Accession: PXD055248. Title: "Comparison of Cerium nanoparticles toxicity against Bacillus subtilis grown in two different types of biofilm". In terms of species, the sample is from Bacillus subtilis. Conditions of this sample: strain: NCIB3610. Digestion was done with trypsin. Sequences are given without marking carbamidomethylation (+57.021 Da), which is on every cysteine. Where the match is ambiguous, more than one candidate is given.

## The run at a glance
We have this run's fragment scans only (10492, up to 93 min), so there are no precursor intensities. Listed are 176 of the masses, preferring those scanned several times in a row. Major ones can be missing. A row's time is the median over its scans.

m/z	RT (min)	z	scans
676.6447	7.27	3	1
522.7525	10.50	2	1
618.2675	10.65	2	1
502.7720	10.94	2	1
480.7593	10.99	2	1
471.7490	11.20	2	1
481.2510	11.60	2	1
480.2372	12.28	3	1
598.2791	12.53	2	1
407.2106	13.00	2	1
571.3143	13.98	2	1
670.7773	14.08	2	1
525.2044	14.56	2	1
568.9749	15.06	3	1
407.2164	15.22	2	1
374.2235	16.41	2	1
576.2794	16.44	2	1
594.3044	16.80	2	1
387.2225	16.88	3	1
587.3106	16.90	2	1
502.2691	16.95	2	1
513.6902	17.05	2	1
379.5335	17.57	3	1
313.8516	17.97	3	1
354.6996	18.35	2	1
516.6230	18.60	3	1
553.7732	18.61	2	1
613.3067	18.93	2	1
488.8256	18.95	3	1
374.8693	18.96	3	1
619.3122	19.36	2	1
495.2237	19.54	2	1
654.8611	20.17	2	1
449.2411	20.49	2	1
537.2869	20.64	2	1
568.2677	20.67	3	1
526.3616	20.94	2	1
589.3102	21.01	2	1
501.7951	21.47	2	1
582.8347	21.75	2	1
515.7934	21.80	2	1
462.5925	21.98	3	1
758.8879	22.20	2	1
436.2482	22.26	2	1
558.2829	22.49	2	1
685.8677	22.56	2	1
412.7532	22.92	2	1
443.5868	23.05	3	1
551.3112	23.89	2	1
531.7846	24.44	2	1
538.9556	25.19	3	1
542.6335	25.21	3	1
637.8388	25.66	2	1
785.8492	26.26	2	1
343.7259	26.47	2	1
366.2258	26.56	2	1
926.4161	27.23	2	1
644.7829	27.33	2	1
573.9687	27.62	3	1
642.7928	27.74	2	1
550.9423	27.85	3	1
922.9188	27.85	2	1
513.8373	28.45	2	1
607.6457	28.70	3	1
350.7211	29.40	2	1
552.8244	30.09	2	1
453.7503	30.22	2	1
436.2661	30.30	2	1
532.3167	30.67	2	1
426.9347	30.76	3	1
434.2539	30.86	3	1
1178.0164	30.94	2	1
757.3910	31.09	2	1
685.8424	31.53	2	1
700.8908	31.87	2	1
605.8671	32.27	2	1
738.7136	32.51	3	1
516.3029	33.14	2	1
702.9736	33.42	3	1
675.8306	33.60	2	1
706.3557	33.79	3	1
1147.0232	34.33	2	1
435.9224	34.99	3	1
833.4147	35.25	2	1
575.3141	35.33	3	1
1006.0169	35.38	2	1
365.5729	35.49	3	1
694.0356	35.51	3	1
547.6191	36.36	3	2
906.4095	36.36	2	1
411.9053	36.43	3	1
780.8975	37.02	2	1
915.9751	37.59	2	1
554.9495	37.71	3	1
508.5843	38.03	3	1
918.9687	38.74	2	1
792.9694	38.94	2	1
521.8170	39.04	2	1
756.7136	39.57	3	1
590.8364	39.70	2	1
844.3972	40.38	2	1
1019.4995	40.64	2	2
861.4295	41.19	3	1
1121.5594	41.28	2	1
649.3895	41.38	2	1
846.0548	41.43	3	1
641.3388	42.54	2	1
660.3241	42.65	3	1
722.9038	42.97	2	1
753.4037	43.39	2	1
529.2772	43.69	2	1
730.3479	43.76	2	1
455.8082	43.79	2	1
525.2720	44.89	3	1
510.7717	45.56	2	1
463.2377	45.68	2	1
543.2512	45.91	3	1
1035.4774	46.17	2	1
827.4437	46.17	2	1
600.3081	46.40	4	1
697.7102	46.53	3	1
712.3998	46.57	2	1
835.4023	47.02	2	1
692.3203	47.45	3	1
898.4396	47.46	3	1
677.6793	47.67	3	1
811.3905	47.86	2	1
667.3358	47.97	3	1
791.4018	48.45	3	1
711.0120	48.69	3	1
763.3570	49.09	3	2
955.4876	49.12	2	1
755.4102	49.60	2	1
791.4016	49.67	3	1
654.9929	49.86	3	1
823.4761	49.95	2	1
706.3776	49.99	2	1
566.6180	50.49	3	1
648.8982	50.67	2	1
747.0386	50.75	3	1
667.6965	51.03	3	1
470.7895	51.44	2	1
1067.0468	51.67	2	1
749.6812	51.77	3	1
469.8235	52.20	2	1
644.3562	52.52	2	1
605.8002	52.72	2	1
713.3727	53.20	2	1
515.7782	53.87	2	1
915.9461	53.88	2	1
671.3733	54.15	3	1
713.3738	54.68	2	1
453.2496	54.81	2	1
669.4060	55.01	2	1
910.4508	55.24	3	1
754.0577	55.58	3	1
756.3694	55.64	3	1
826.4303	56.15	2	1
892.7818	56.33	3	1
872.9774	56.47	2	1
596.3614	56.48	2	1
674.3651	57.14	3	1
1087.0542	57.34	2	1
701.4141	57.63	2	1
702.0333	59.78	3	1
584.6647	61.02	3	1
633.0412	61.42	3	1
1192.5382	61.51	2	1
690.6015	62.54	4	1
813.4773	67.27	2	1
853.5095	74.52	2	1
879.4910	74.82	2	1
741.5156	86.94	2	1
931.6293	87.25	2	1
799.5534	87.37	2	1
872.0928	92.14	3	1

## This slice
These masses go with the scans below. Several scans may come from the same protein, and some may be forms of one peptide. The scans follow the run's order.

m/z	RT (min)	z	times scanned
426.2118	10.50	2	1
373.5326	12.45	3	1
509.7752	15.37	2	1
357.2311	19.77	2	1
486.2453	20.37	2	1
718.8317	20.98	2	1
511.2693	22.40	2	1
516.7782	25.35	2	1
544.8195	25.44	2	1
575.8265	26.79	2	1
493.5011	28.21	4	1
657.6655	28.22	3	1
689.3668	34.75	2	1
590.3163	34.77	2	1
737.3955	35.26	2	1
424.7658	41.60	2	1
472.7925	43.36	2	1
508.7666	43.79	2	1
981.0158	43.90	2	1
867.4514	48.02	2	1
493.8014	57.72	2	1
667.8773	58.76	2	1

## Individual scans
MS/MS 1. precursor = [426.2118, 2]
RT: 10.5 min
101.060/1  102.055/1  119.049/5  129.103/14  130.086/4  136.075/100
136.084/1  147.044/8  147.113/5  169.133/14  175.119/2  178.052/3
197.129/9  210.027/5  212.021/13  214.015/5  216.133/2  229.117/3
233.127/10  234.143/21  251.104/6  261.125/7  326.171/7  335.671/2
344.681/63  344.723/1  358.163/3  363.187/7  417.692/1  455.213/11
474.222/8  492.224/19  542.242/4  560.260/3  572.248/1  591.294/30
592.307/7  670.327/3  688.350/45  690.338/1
Ion assignments:
m/z 147.113: y1 +K
m/z 234.143: y2 +S
m/z 363.187: y3 +E
m/z 492.224: y4 +E
m/z 591.294: y5 +V
m/z 688.350: y6 +P
m/z 344.681: y6^2
m/z 261.125: b2 +YP
m/z 129.103: y1-18
m/z 130.086: y1-17
m/z 216.133: y2-18
m/z 474.222: y4-18
m/z 335.671: y6-18^2
m/z 233.127: a2
m/z 417.692: precursor-17^2
m/z 169.133: internal PV-28
m/z 197.129: internal PV
m/z 229.117: internal VE
m/z 326.171: internal PVE
m/z 358.163: internal VEE
m/z 455.213: internal PVEE
m/z 542.242: internal PVEES
m/z 102.055: imm E
m/z 136.075: imm Y
Leading candidate: YPVEESK (99%)
Protein: DNA-directed RNA polymerase subunit beta (rpoB, P37870)

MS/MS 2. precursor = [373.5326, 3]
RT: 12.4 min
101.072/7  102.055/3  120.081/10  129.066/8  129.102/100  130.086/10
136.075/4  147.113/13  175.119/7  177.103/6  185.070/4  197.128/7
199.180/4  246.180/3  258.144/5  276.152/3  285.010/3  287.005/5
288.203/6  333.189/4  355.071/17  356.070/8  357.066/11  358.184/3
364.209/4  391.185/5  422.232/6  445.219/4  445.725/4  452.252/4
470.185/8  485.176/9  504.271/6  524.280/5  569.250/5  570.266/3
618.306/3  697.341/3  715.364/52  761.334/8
Ion assignments: no assignments
Leading candidate: none found

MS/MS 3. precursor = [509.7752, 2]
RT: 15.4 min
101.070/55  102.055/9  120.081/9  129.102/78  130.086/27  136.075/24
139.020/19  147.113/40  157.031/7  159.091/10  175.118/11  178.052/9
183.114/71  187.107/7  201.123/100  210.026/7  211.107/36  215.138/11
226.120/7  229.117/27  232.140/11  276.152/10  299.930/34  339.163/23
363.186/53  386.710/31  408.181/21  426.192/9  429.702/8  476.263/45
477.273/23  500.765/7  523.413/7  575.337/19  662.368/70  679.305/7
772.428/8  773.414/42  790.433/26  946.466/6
Ion assignments:
m/z 147.113: y1 +K
m/z 276.152: y2 +E
m/z 363.186: y3 +S
m/z 476.263: y4 +I
m/z 575.337: y5 +V
m/z 662.368: y6 +S
m/z 790.433: y7 +Q
m/z 229.117: b2 +EV
m/z 129.102: y1-18
m/z 130.086: y1-17
m/z 772.428: y7-18
m/z 773.414: y7-17
m/z 386.710: y7-18^2
m/z 211.107: b2-18
m/z 339.163: b3-18
m/z 426.192: b4-18
m/z 102.055: a1
m/z 201.123: a2
m/z 500.765: precursor-18^2
m/z 187.107: internal SV
m/z 101.070: imm Q
Leading candidate: EVQSVISEK (99%)
Protein: Signal recognition particle receptor FtsY (ftsY, P51835)

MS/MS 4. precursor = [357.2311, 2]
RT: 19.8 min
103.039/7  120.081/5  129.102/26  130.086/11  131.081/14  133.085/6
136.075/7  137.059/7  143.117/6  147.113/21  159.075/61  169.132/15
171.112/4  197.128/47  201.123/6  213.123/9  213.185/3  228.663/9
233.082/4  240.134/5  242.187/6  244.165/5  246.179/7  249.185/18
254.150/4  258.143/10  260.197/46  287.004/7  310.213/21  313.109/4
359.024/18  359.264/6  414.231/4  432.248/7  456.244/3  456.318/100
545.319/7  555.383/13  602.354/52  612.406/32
Ion assignments:
m/z 147.113: y1 +K
m/z 260.197: y2 +I
m/z 359.264: y3 +V
m/z 456.318: y4 +P
m/z 228.663: y4^2
m/z 555.383: y5 +V
m/z 612.406: y6 +G
m/z 159.075: b2 +TG
m/z 258.143: b3 +V
m/z 129.102: y1-18
m/z 130.086: y1-17
m/z 242.187: y2-18
m/z 240.134: b3-18
m/z 131.081: a2
m/z 169.132: internal VP-28
m/z 197.128: internal VP
m/z 254.150: internal GVP
m/z 310.213: internal PVI
Leading candidate: TGVPVIK (99%)
Protein: Signal recognition particle receptor FtsY (ftsY, P51835)

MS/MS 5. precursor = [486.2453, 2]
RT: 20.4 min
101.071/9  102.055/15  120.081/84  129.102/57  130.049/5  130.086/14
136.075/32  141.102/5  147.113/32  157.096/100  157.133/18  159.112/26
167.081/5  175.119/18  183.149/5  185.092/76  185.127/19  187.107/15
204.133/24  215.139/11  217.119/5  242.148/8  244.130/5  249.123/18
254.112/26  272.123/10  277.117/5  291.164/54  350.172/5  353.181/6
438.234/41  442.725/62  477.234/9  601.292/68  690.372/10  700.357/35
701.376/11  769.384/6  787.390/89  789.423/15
Ion assignments:
m/z 147.113: y1 +K
m/z 204.133: y2 +G
m/z 291.164: y3 +S
m/z 438.234: y4 +F
m/z 601.292: y5 +Y
m/z 700.357: y6 +V
m/z 787.390: y7 +S
m/z 442.725: y8^2 +P
m/z 185.092: b2 +SP
m/z 272.123: b3 +S
m/z 129.102: y1-18
m/z 130.086: y1-17
m/z 187.107: y2-17
m/z 769.384: y7-18
m/z 167.081: b2-18
m/z 254.112: b3-18
m/z 353.181: b4-18
m/z 157.096: a2
m/z 244.130: a3
m/z 477.234: precursor-18^2
m/z 120.081: imm F
m/z 136.075: imm Y
Leading candidate: SPSVYFSGK (99%)
Protein: DNA-directed RNA polymerase subunit beta (rpoB, P37870)

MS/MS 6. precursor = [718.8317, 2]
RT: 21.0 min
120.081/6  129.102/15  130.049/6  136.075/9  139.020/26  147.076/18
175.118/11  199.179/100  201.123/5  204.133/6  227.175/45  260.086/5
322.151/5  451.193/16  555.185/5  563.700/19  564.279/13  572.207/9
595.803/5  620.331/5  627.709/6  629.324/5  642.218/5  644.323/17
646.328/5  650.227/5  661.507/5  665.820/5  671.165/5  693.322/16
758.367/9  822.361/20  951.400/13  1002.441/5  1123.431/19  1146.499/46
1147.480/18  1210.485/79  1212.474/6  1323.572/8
Ion assignments:
m/z 175.118: y1 +R
m/z 322.151: y2 +M[Oxidation]
m/z 451.193: y3 +E
m/z 564.279: y4 +I
m/z 693.322: y5 +E
m/z 822.361: y6 +E
m/z 951.400: y7 +E
m/z 1210.485: y10 +SGD
m/z 1323.572: y11 +L
m/z 227.175: b2 +IL
m/z 629.324: y5-64
m/z 758.367: y6-64
m/z 199.179: a2
m/z 201.123: internal LS
m/z 260.086: internal SGD
Leading candidate: ILSGDEEEIEM[Oxidation]R (99%)
Protein: DNA-directed RNA polymerase subunit beta (rpoB, P37870)

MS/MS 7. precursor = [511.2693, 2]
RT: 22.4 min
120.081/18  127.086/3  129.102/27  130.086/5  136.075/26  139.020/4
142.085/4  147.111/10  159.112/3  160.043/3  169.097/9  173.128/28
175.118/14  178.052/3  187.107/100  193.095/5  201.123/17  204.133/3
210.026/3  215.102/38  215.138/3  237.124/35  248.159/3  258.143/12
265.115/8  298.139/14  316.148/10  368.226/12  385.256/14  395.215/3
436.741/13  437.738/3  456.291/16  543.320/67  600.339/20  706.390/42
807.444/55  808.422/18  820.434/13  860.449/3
Ion assignments:
m/z 175.118: y1 +R
m/z 385.256: y3 +PL
m/z 456.291: y4 +A
m/z 543.320: y5 +S
m/z 706.390: y6 +Y
m/z 807.444: y7 +T
m/z 215.102: b2 +DV
m/z 316.148: b3 +T
m/z 368.226: y3-17
m/z 395.215: y7-18^2
m/z 298.139: b3-18
m/z 187.107: a2
m/z 169.097: internal AP
m/z 173.128: internal VT-28
m/z 201.123: internal VT
m/z 237.124: internal TY-28
m/z 265.115: internal TY
m/z 136.075: imm Y
Leading candidate: DVTYSAPLR (99%)
Protein: DNA-directed RNA polymerase subunit beta (rpoB, P37870)

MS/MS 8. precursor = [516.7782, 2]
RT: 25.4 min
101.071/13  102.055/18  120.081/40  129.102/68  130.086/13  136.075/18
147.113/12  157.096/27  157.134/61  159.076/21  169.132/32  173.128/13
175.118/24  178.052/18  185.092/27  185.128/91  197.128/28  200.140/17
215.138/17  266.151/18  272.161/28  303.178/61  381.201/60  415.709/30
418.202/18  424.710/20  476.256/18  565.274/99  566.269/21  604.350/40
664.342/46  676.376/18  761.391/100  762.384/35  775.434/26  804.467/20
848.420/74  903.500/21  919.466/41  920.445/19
Ion assignments:
m/z 175.118: y1 +R
m/z 303.178: y3 +GA
m/z 418.202: y4 +D
m/z 565.274: y5 +F
m/z 664.342: y6 +V
m/z 761.391: y7 +P
m/z 381.201: y7^2
m/z 848.420: y8 +S
m/z 424.710: y8^2
m/z 919.466: y9 +A
m/z 185.128: b2 +IA
m/z 272.161: b3 +S
m/z 415.709: y8-18^2
m/z 157.134: a2
m/z 157.096: internal SP-28
m/z 159.076: internal AS
m/z 169.132: internal PV-28
m/z 185.092: internal SP
m/z 197.128: internal PV
m/z 120.081: imm F
Leading candidate: IASPVFDGAR (99%)
Protein: DNA-directed RNA polymerase subunit beta (rpoB, P37870)

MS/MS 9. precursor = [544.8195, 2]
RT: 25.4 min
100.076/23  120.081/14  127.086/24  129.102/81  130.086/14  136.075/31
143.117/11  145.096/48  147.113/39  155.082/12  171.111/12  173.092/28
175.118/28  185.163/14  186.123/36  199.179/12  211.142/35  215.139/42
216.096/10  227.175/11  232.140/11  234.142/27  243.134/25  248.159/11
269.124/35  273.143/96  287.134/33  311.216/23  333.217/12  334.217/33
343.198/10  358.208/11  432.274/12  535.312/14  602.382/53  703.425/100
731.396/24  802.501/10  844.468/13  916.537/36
Ion assignments:
m/z 147.113: y1 +K
m/z 248.159: y2 +T
m/z 432.274: y4 +AL
m/z 602.382: y6 +GI
m/z 703.425: y7 +T
m/z 802.501: y8 +V
m/z 916.537: y9 +N
m/z 173.092: b2 +AT
m/z 287.134: b3 +N
m/z 129.102: y1-18
m/z 130.086: y1-17
m/z 155.082: b2-18
m/z 269.124: b3-18
m/z 145.096: a2
m/z 343.198: internal TGIA
Leading candidate: ATNVTGIALTK (99%)
Protein: Signal recognition particle receptor FtsY (ftsY, P51835)

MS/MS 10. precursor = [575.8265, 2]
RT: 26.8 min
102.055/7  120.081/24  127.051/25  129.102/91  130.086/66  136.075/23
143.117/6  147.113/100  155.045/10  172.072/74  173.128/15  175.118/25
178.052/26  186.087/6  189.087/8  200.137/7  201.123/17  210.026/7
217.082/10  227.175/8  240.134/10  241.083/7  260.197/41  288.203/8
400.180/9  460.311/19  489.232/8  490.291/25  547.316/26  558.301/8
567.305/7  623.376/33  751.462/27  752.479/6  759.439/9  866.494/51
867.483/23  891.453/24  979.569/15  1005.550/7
Ion assignments:
m/z 147.113: y1 +K
m/z 260.197: y2 +L
m/z 460.311: y4 +SL
m/z 623.376: y5 +Y
m/z 751.462: y6 +K
m/z 866.494: y7 +D
m/z 979.569: y8 +L
m/z 490.291: y8^2
m/z 547.316: y9^2 +N
m/z 172.072: b2 +GN
m/z 400.180: b4 +LD
m/z 891.453: b8
m/z 129.102: y1-18
m/z 130.086: y1-17
m/z 155.045: b2-17
m/z 567.305: precursor-17^2
m/z 173.128: internal SL-28
m/z 201.123: internal SL
m/z 227.175: internal LL
m/z 136.075: imm Y
Leading candidate: GNLDKYSLLK (99%)
Protein: DNA-directed RNA polymerase subunit beta (rpoB, P37870)

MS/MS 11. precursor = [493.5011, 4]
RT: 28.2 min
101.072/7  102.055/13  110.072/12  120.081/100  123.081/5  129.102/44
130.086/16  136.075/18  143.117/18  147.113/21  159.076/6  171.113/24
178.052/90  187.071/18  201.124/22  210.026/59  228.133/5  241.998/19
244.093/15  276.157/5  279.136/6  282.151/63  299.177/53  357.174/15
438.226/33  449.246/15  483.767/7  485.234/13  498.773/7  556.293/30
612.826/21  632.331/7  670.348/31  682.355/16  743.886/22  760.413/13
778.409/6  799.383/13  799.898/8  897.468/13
Ion assignments:
m/z 147.113: y1 +K
m/z 276.157: y2 +E
m/z 632.331: y5 +DQI
m/z 760.413: y6 +K
m/z 897.468: y7 +H
m/z 449.246: y7^2
m/z 498.773: y8^2 +V
m/z 556.293: y9^2 +D
m/z 612.826: y10^2 +I
m/z 743.886: y12^2 +FD
m/z 171.113: b2 +LG
m/z 228.133: b3 +G
m/z 357.174: b4 +E
m/z 485.234: b5 +Q
m/z 670.348: b12^2
m/z 129.102: y1-18
m/z 130.086: y1-17
m/z 799.383: y13-17^2
m/z 143.117: a2
m/z 159.076: internal GE-28
m/z 187.071: internal GE
m/z 244.093: internal DQ
m/z 101.072: imm Q
m/z 102.055: imm E
m/z 110.072: imm H
m/z 120.081: imm F
Leading candidate: LGGEQFDIDVHKDQIEK (99%)
Protein: Uncharacterized protein YvbH (yvbH, O32245)

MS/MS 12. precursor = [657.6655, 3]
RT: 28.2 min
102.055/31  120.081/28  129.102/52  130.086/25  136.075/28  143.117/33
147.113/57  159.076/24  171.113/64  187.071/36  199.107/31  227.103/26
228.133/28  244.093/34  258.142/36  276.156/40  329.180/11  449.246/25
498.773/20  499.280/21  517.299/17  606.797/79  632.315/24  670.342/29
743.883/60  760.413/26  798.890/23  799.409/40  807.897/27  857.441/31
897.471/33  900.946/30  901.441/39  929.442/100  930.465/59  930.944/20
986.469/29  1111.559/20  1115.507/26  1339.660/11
Same neutral mass as scan 11, at another charge and at about the same time. The peaks in common include that scan's b12^2, y1, y2, y6, y7, y7^2, y8^2 and y12^2.
Ion assignments:
m/z 147.113: y1 +K
m/z 276.156: y2 +E
m/z 517.299: y4 +QI
m/z 760.413: y6 +KD
m/z 897.471: y7 +H
m/z 449.246: y7^2
m/z 498.773: y8^2 +V
m/z 1111.559: y9 +D
m/z 743.883: y12^2 +FDI
m/z 807.897: y13^2 +Q
m/z 900.946: y15^2 +GE
m/z 929.442: y16^2 +G
m/z 171.113: b2 +LG
m/z 228.133: b3 +G
m/z 632.315: b6 +EQF
m/z 1339.660: b12
m/z 670.342: b12^2
m/z 129.102: y1-18
m/z 130.086: y1-17
m/z 258.142: y2-18
m/z 499.280: y4-18
m/z 798.890: y13-18^2
m/z 799.409: y13-17^2
m/z 143.117: a2
m/z 159.076: internal GE-28
m/z 187.071: internal GE
m/z 244.093: internal DQ
m/z 102.055: imm E
m/z 120.081: imm F
m/z 901.441: y15^2+i
Leading candidate: LGGEQFDIDVHKDQIEK (99%)
Protein: Uncharacterized protein YvbH (yvbH, O32245)

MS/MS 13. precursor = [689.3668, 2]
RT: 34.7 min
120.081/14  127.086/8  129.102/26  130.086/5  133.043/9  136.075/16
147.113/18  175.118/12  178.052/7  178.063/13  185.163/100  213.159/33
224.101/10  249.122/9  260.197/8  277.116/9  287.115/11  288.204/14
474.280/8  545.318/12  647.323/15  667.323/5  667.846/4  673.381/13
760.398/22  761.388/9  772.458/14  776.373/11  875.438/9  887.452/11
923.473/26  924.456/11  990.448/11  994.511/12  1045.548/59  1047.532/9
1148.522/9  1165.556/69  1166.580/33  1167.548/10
Ion assignments:
m/z 147.113: y1 +K
m/z 260.197: y2 +I
m/z 647.323: y5 +EEE
m/z 760.398: y6 +I
m/z 923.473: y7 +Y
m/z 994.511: y8 +A
m/z 1165.556: y10 +GN
m/z 213.159: b2 +VI
m/z 129.102: y1-18
m/z 130.086: y1-17
m/z 185.163: a2
m/z 136.075: imm Y
Leading candidate: VIGNAYIEEEIK (99%)
Protein: DNA-directed RNA polymerase subunit beta (rpoB, P37870)

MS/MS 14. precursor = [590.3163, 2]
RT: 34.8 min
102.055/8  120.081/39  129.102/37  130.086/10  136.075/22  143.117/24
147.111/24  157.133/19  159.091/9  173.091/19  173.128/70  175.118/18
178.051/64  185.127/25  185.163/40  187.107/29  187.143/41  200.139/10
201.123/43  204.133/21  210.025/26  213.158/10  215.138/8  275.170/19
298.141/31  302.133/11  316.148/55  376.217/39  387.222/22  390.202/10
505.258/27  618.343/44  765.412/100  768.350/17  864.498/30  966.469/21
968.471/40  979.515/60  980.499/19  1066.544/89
Ion assignments:
m/z 147.111: y1 +K
m/z 204.133: y2 +G
m/z 275.170: y3 +A
m/z 376.217: y4 +T
m/z 505.258: y5 +E
m/z 618.343: y6 +L
m/z 765.412: y7 +F
m/z 864.498: y8 +V
m/z 979.515: y9 +D
m/z 1066.544: y10 +S
m/z 201.123: b2 +IS
m/z 316.148: b3 +D
m/z 129.102: y1-18
m/z 130.086: y1-17
m/z 187.107: y2-17
m/z 298.141: b3-18
m/z 173.128: a2
m/z 173.091: internal TA
m/z 302.133: internal SDV
m/z 390.202: internal FLE
m/z 102.055: imm E
m/z 120.081: imm F
Leading candidate: ISDVFLETAGK (99%)
Protein: Uncharacterized protein YvbH (yvbH, O32245)

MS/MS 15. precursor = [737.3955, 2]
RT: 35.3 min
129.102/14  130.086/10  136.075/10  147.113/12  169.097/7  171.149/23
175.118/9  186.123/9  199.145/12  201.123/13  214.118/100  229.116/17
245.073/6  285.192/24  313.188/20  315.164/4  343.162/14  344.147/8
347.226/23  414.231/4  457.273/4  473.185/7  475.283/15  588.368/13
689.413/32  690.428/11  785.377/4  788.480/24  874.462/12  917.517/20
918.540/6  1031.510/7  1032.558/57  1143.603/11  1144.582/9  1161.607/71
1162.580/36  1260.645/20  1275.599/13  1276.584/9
Ion assignments:
m/z 147.113: y1 +K
m/z 347.226: y3 +SI
m/z 475.283: y4 +Q
m/z 588.368: y5 +L
m/z 689.413: y6 +T
m/z 788.480: y7 +V
m/z 917.517: y8 +E
m/z 1032.558: y9 +D
m/z 1161.607: y10 +E
m/z 1260.645: y11 +V
m/z 214.118: b3 +GGV
m/z 313.188: b4 +V
m/z 785.377: b8
m/z 129.102: y1-18
m/z 130.086: y1-17
m/z 457.273: y4-18
m/z 1143.603: y10-18
m/z 1144.582: y10-17
m/z 186.123: a3
m/z 285.192: a4
m/z 171.149: internal VV-28
m/z 199.145: internal VV
m/z 201.123: internal VT
m/z 229.116: internal VE
m/z 245.073: internal ED
m/z 473.185: internal VEDE
Leading candidate: GGVVEDEVTLQSIK (99%)
Protein: DNA-directed RNA polymerase subunit beta (rpoB, P37870)

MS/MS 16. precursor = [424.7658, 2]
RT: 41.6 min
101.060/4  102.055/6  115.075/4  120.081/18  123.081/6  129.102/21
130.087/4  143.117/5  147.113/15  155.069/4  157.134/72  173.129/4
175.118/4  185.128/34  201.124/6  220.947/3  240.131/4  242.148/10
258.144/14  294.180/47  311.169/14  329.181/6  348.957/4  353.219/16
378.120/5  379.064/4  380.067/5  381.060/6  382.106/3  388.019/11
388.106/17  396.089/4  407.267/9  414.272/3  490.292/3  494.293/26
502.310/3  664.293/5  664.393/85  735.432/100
Ion assignments:
m/z 147.113: y1 +K
m/z 294.180: y2 +F
m/z 407.267: y3 +I
m/z 494.293: y4 +S
m/z 664.393: y6 +GI
m/z 735.432: y7 +A
m/z 185.128: b2 +IA
m/z 242.148: b3 +G
m/z 129.102: y1-18
m/z 130.087: y1-17
m/z 157.134: a2
m/z 173.129: internal IS-28
m/z 201.124: internal IS
m/z 240.131: internal GIS-18
m/z 258.144: internal GIS
m/z 329.181: internal AGIS
m/z 120.081: imm F
Leading candidate: IAGISIFK (99%)
Protein: Proton/sodium-glutamate symport protein (gltT, O07605)

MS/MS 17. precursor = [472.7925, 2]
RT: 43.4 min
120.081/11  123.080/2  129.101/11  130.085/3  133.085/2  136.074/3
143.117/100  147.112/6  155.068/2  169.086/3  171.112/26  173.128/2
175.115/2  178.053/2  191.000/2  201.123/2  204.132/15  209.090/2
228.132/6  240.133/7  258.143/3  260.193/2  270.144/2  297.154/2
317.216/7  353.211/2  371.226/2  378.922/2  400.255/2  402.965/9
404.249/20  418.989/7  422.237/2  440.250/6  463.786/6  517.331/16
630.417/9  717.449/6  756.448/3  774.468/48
Ion assignments:
m/z 147.112: y1 +K
m/z 204.132: y2 +G
m/z 317.216: y3 +L
m/z 404.249: y4 +S
m/z 517.331: y5 +I
m/z 630.417: y6 +L
m/z 717.449: y7 +S
m/z 774.468: y8 +G
m/z 171.112: b2 +GL
m/z 228.132: b3 +G
m/z 129.101: y1-18
m/z 130.085: y1-17
m/z 297.154: b4-18
m/z 143.117: a2
m/z 463.786: precursor-18^2
m/z 173.128: internal SL-28
m/z 201.123: internal SL
m/z 240.133: internal LGS-18
m/z 258.143: internal LGS
m/z 371.226: internal LGSL
Leading candidate: GLGSLISLGK (99%)
Protein: Proton/sodium-glutamate symport protein (gltT, O07605)

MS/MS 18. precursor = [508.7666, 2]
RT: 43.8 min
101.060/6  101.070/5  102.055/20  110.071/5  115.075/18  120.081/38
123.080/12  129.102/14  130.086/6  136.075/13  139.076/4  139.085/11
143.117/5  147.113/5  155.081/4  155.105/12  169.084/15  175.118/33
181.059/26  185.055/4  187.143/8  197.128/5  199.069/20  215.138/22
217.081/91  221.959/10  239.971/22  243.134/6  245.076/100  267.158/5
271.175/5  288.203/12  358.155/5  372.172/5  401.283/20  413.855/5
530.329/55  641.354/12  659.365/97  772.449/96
Ion assignments:
m/z 175.118: y1 +R
m/z 288.203: y2 +L
m/z 401.283: y3 +L
m/z 530.329: y4 +E
m/z 659.365: y5 +E
m/z 772.449: y6 +L
m/z 245.076: b2 +DE
m/z 358.155: b3 +L
m/z 271.175: y2-17
m/z 641.354: y5-18
m/z 217.081: a2
m/z 215.138: internal EL-28
m/z 243.134: internal EL
m/z 372.172: internal ELE
m/z 102.055: imm E
Leading candidate: DELEELLR (99%)
Protein: Protein-arginine-phosphatase (ywlE, P39155)

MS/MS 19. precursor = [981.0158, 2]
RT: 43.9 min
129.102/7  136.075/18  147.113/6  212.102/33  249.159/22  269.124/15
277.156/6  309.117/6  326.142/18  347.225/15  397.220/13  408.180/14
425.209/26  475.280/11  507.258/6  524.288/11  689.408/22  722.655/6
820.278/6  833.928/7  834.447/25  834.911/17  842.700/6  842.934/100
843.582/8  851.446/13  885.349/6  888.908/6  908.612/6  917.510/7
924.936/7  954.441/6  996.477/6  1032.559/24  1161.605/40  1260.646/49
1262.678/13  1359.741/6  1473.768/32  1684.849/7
Compared with scan 15, the neutral mass is about 487.24 Da heavier. The peaks in common include that scan's y1, y3, y4, y6, y8, y9, y10 and y11.
Ion assignments:
m/z 147.113: y1 +K
m/z 347.225: y3 +SI
m/z 475.280: y4 +Q
m/z 689.408: y6 +TL
m/z 917.510: y8 +EV
m/z 1032.559: y9 +D
m/z 1161.605: y10 +E
m/z 1260.646: y11 +V
m/z 1359.741: y12 +V
m/z 1473.768: y14 +GG
m/z 1684.849: y16 +PN
m/z 842.934: y16^2
m/z 277.156: b2 +LY
m/z 129.102: y1-18
m/z 833.928: y16-18^2
m/z 249.159: a2
m/z 212.102: internal PN
m/z 269.124: internal PNG
m/z 326.142: internal PNGG
m/z 425.209: internal PNGGV
m/z 136.075: imm Y
Leading candidate: LYPNGGVVEDEVTLQSIK (99%)
Protein: DNA-directed RNA polymerase subunit beta (rpoB, P37870)

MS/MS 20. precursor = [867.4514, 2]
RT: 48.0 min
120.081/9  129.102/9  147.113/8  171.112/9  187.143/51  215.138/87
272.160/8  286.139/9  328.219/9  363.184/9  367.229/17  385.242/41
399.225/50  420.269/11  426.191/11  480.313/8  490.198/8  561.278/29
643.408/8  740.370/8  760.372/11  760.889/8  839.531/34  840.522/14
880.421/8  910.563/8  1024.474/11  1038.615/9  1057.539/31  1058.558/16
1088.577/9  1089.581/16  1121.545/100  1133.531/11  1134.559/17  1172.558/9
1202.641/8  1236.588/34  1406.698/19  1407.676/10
Ion assignments:
m/z 147.113: y1 +K
m/z 363.184: y3 +TD
m/z 1121.545: y11
m/z 561.278: y11^2
m/z 1236.588: y12 +D
m/z 1406.698: y14 +GI
m/z 215.138: b2 +TI
m/z 328.219: b3 +I
m/z 385.242: b4 +G
m/z 129.102: y1-18
m/z 367.229: b4-18
m/z 480.313: b5-18
m/z 187.143: a2
m/z 171.112: internal IG
m/z 286.139: internal GID
m/z 399.225: internal IGID
Leading candidate: TIIGIDPGSGIM[Oxidation]SLTDK (90%)
Protein: Glycine betaine-binding protein OpuAC (opuAC, P46922)

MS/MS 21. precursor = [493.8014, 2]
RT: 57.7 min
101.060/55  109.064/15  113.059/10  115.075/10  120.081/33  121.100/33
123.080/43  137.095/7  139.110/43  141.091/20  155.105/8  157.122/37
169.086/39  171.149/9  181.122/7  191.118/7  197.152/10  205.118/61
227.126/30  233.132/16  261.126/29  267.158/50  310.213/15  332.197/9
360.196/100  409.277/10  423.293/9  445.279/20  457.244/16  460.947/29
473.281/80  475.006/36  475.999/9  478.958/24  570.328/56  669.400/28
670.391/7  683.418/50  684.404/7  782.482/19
Ion assignments:
m/z 205.118: y2 +VS
m/z 261.126: b2 +M[Oxidation]I
m/z 360.196: b3 +V
m/z 473.281: b4 +I
m/z 570.328: b5 +P
m/z 683.418: b6 +I
m/z 782.482: b7 +V
m/z 409.277: b4-64
m/z 233.132: a2
m/z 332.197: a3
m/z 310.213: internal VIP
m/z 423.293: internal IVIP
Leading candidate: M[Oxidation]IVIPIVVS (99%)
Protein: Proton/sodium-glutamate symport protein (gltT, O07605)

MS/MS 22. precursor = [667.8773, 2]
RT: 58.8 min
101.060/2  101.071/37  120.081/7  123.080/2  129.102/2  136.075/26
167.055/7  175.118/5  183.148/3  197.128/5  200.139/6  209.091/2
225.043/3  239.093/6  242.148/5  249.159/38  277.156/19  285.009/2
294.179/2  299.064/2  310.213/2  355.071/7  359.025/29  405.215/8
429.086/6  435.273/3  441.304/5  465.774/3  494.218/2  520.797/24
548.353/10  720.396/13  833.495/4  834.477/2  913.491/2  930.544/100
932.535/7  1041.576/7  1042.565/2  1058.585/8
Ion assignments:
m/z 175.118: y1 +R
m/z 435.273: y3 +FL
m/z 548.353: y4 +L
m/z 720.396: y6 +GD
m/z 833.495: y7 +I
m/z 930.544: y8 +P
m/z 465.774: y8^2
m/z 1058.585: y9 +Q
m/z 277.156: b2 +YL
m/z 405.215: b3 +Q
m/z 1041.576: y9-17
m/z 520.797: y9-18^2
m/z 249.159: a2
m/z 101.071: imm Q
m/z 120.081: imm F
m/z 136.075: imm Y
Leading candidate: YLQPIGDLFLR (99%)
Protein: Proton/sodium-glutamate symport protein (gltT, O07605)

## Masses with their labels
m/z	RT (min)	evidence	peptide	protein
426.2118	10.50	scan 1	YPVEESK	rpoB
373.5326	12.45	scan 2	unlabelled	-
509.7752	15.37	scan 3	EVQSVISEK	ftsY
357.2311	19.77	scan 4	TGVPVIK	ftsY
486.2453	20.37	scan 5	SPSVYFSGK	rpoB
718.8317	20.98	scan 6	ILSGDEEEIEM[Oxidation]R	rpoB
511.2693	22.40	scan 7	DVTYSAPLR	rpoB
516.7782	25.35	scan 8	IASPVFDGAR	rpoB
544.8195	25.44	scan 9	ATNVTGIALTK	ftsY
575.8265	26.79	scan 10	GNLDKYSLLK	rpoB
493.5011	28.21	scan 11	LGGEQFDIDVHKDQIEK	yvbH
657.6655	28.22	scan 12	LGGEQFDIDVHKDQIEK	yvbH
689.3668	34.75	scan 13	VIGNAYIEEEIK	rpoB
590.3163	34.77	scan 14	ISDVFLETAGK	yvbH
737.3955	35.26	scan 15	GGVVEDEVTLQSIK	rpoB
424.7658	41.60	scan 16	IAGISIFK	gltT
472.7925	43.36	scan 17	GLGSLISLGK	gltT
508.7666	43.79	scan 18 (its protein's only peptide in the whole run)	DELEELLR	ywlE (rests on one peptide)
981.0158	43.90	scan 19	LYPNGGVVEDEVTLQSIK	rpoB
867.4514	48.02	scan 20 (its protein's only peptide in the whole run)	TIIGIDPGSGIM[Oxidation]SLTDK	opuAC (rests on one peptide)
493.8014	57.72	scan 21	M[Oxidation]IVIPIVVS	gltT
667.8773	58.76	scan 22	YLQPIGDLFLR	gltT

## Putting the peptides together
- Scans 1, 5, 6, 7, 8, 10, 13, 15 and 19: 9 peptides of DNA-directed RNA polymerase subunit beta (rpoB, P37870). These scans cover residues 76-82, 85-93, 141-149, 331-348, 363-374, 705-714, 987-996 and 1144-1155 of its 1193 residues.
- Scans 3, 4 and 9: 3 peptides of Signal recognition particle receptor FtsY (ftsY, P51835). These scans cover residues 90-98, 174-180 and 264-274 of its 329 residues.
- Scans 11, 12 and 14: 2 peptides of Uncharacterized protein YvbH (yvbH, O32245). These scans cover residues 84-94 and 105-121 of its 204 residues.
- Scans 16, 17, 21 and 22: 4 peptides of Proton/sodium-glutamate symport protein (gltT, O07605). These scans cover residues 35-45, 49-57, 215-224 and 247-254 of its 429 residues.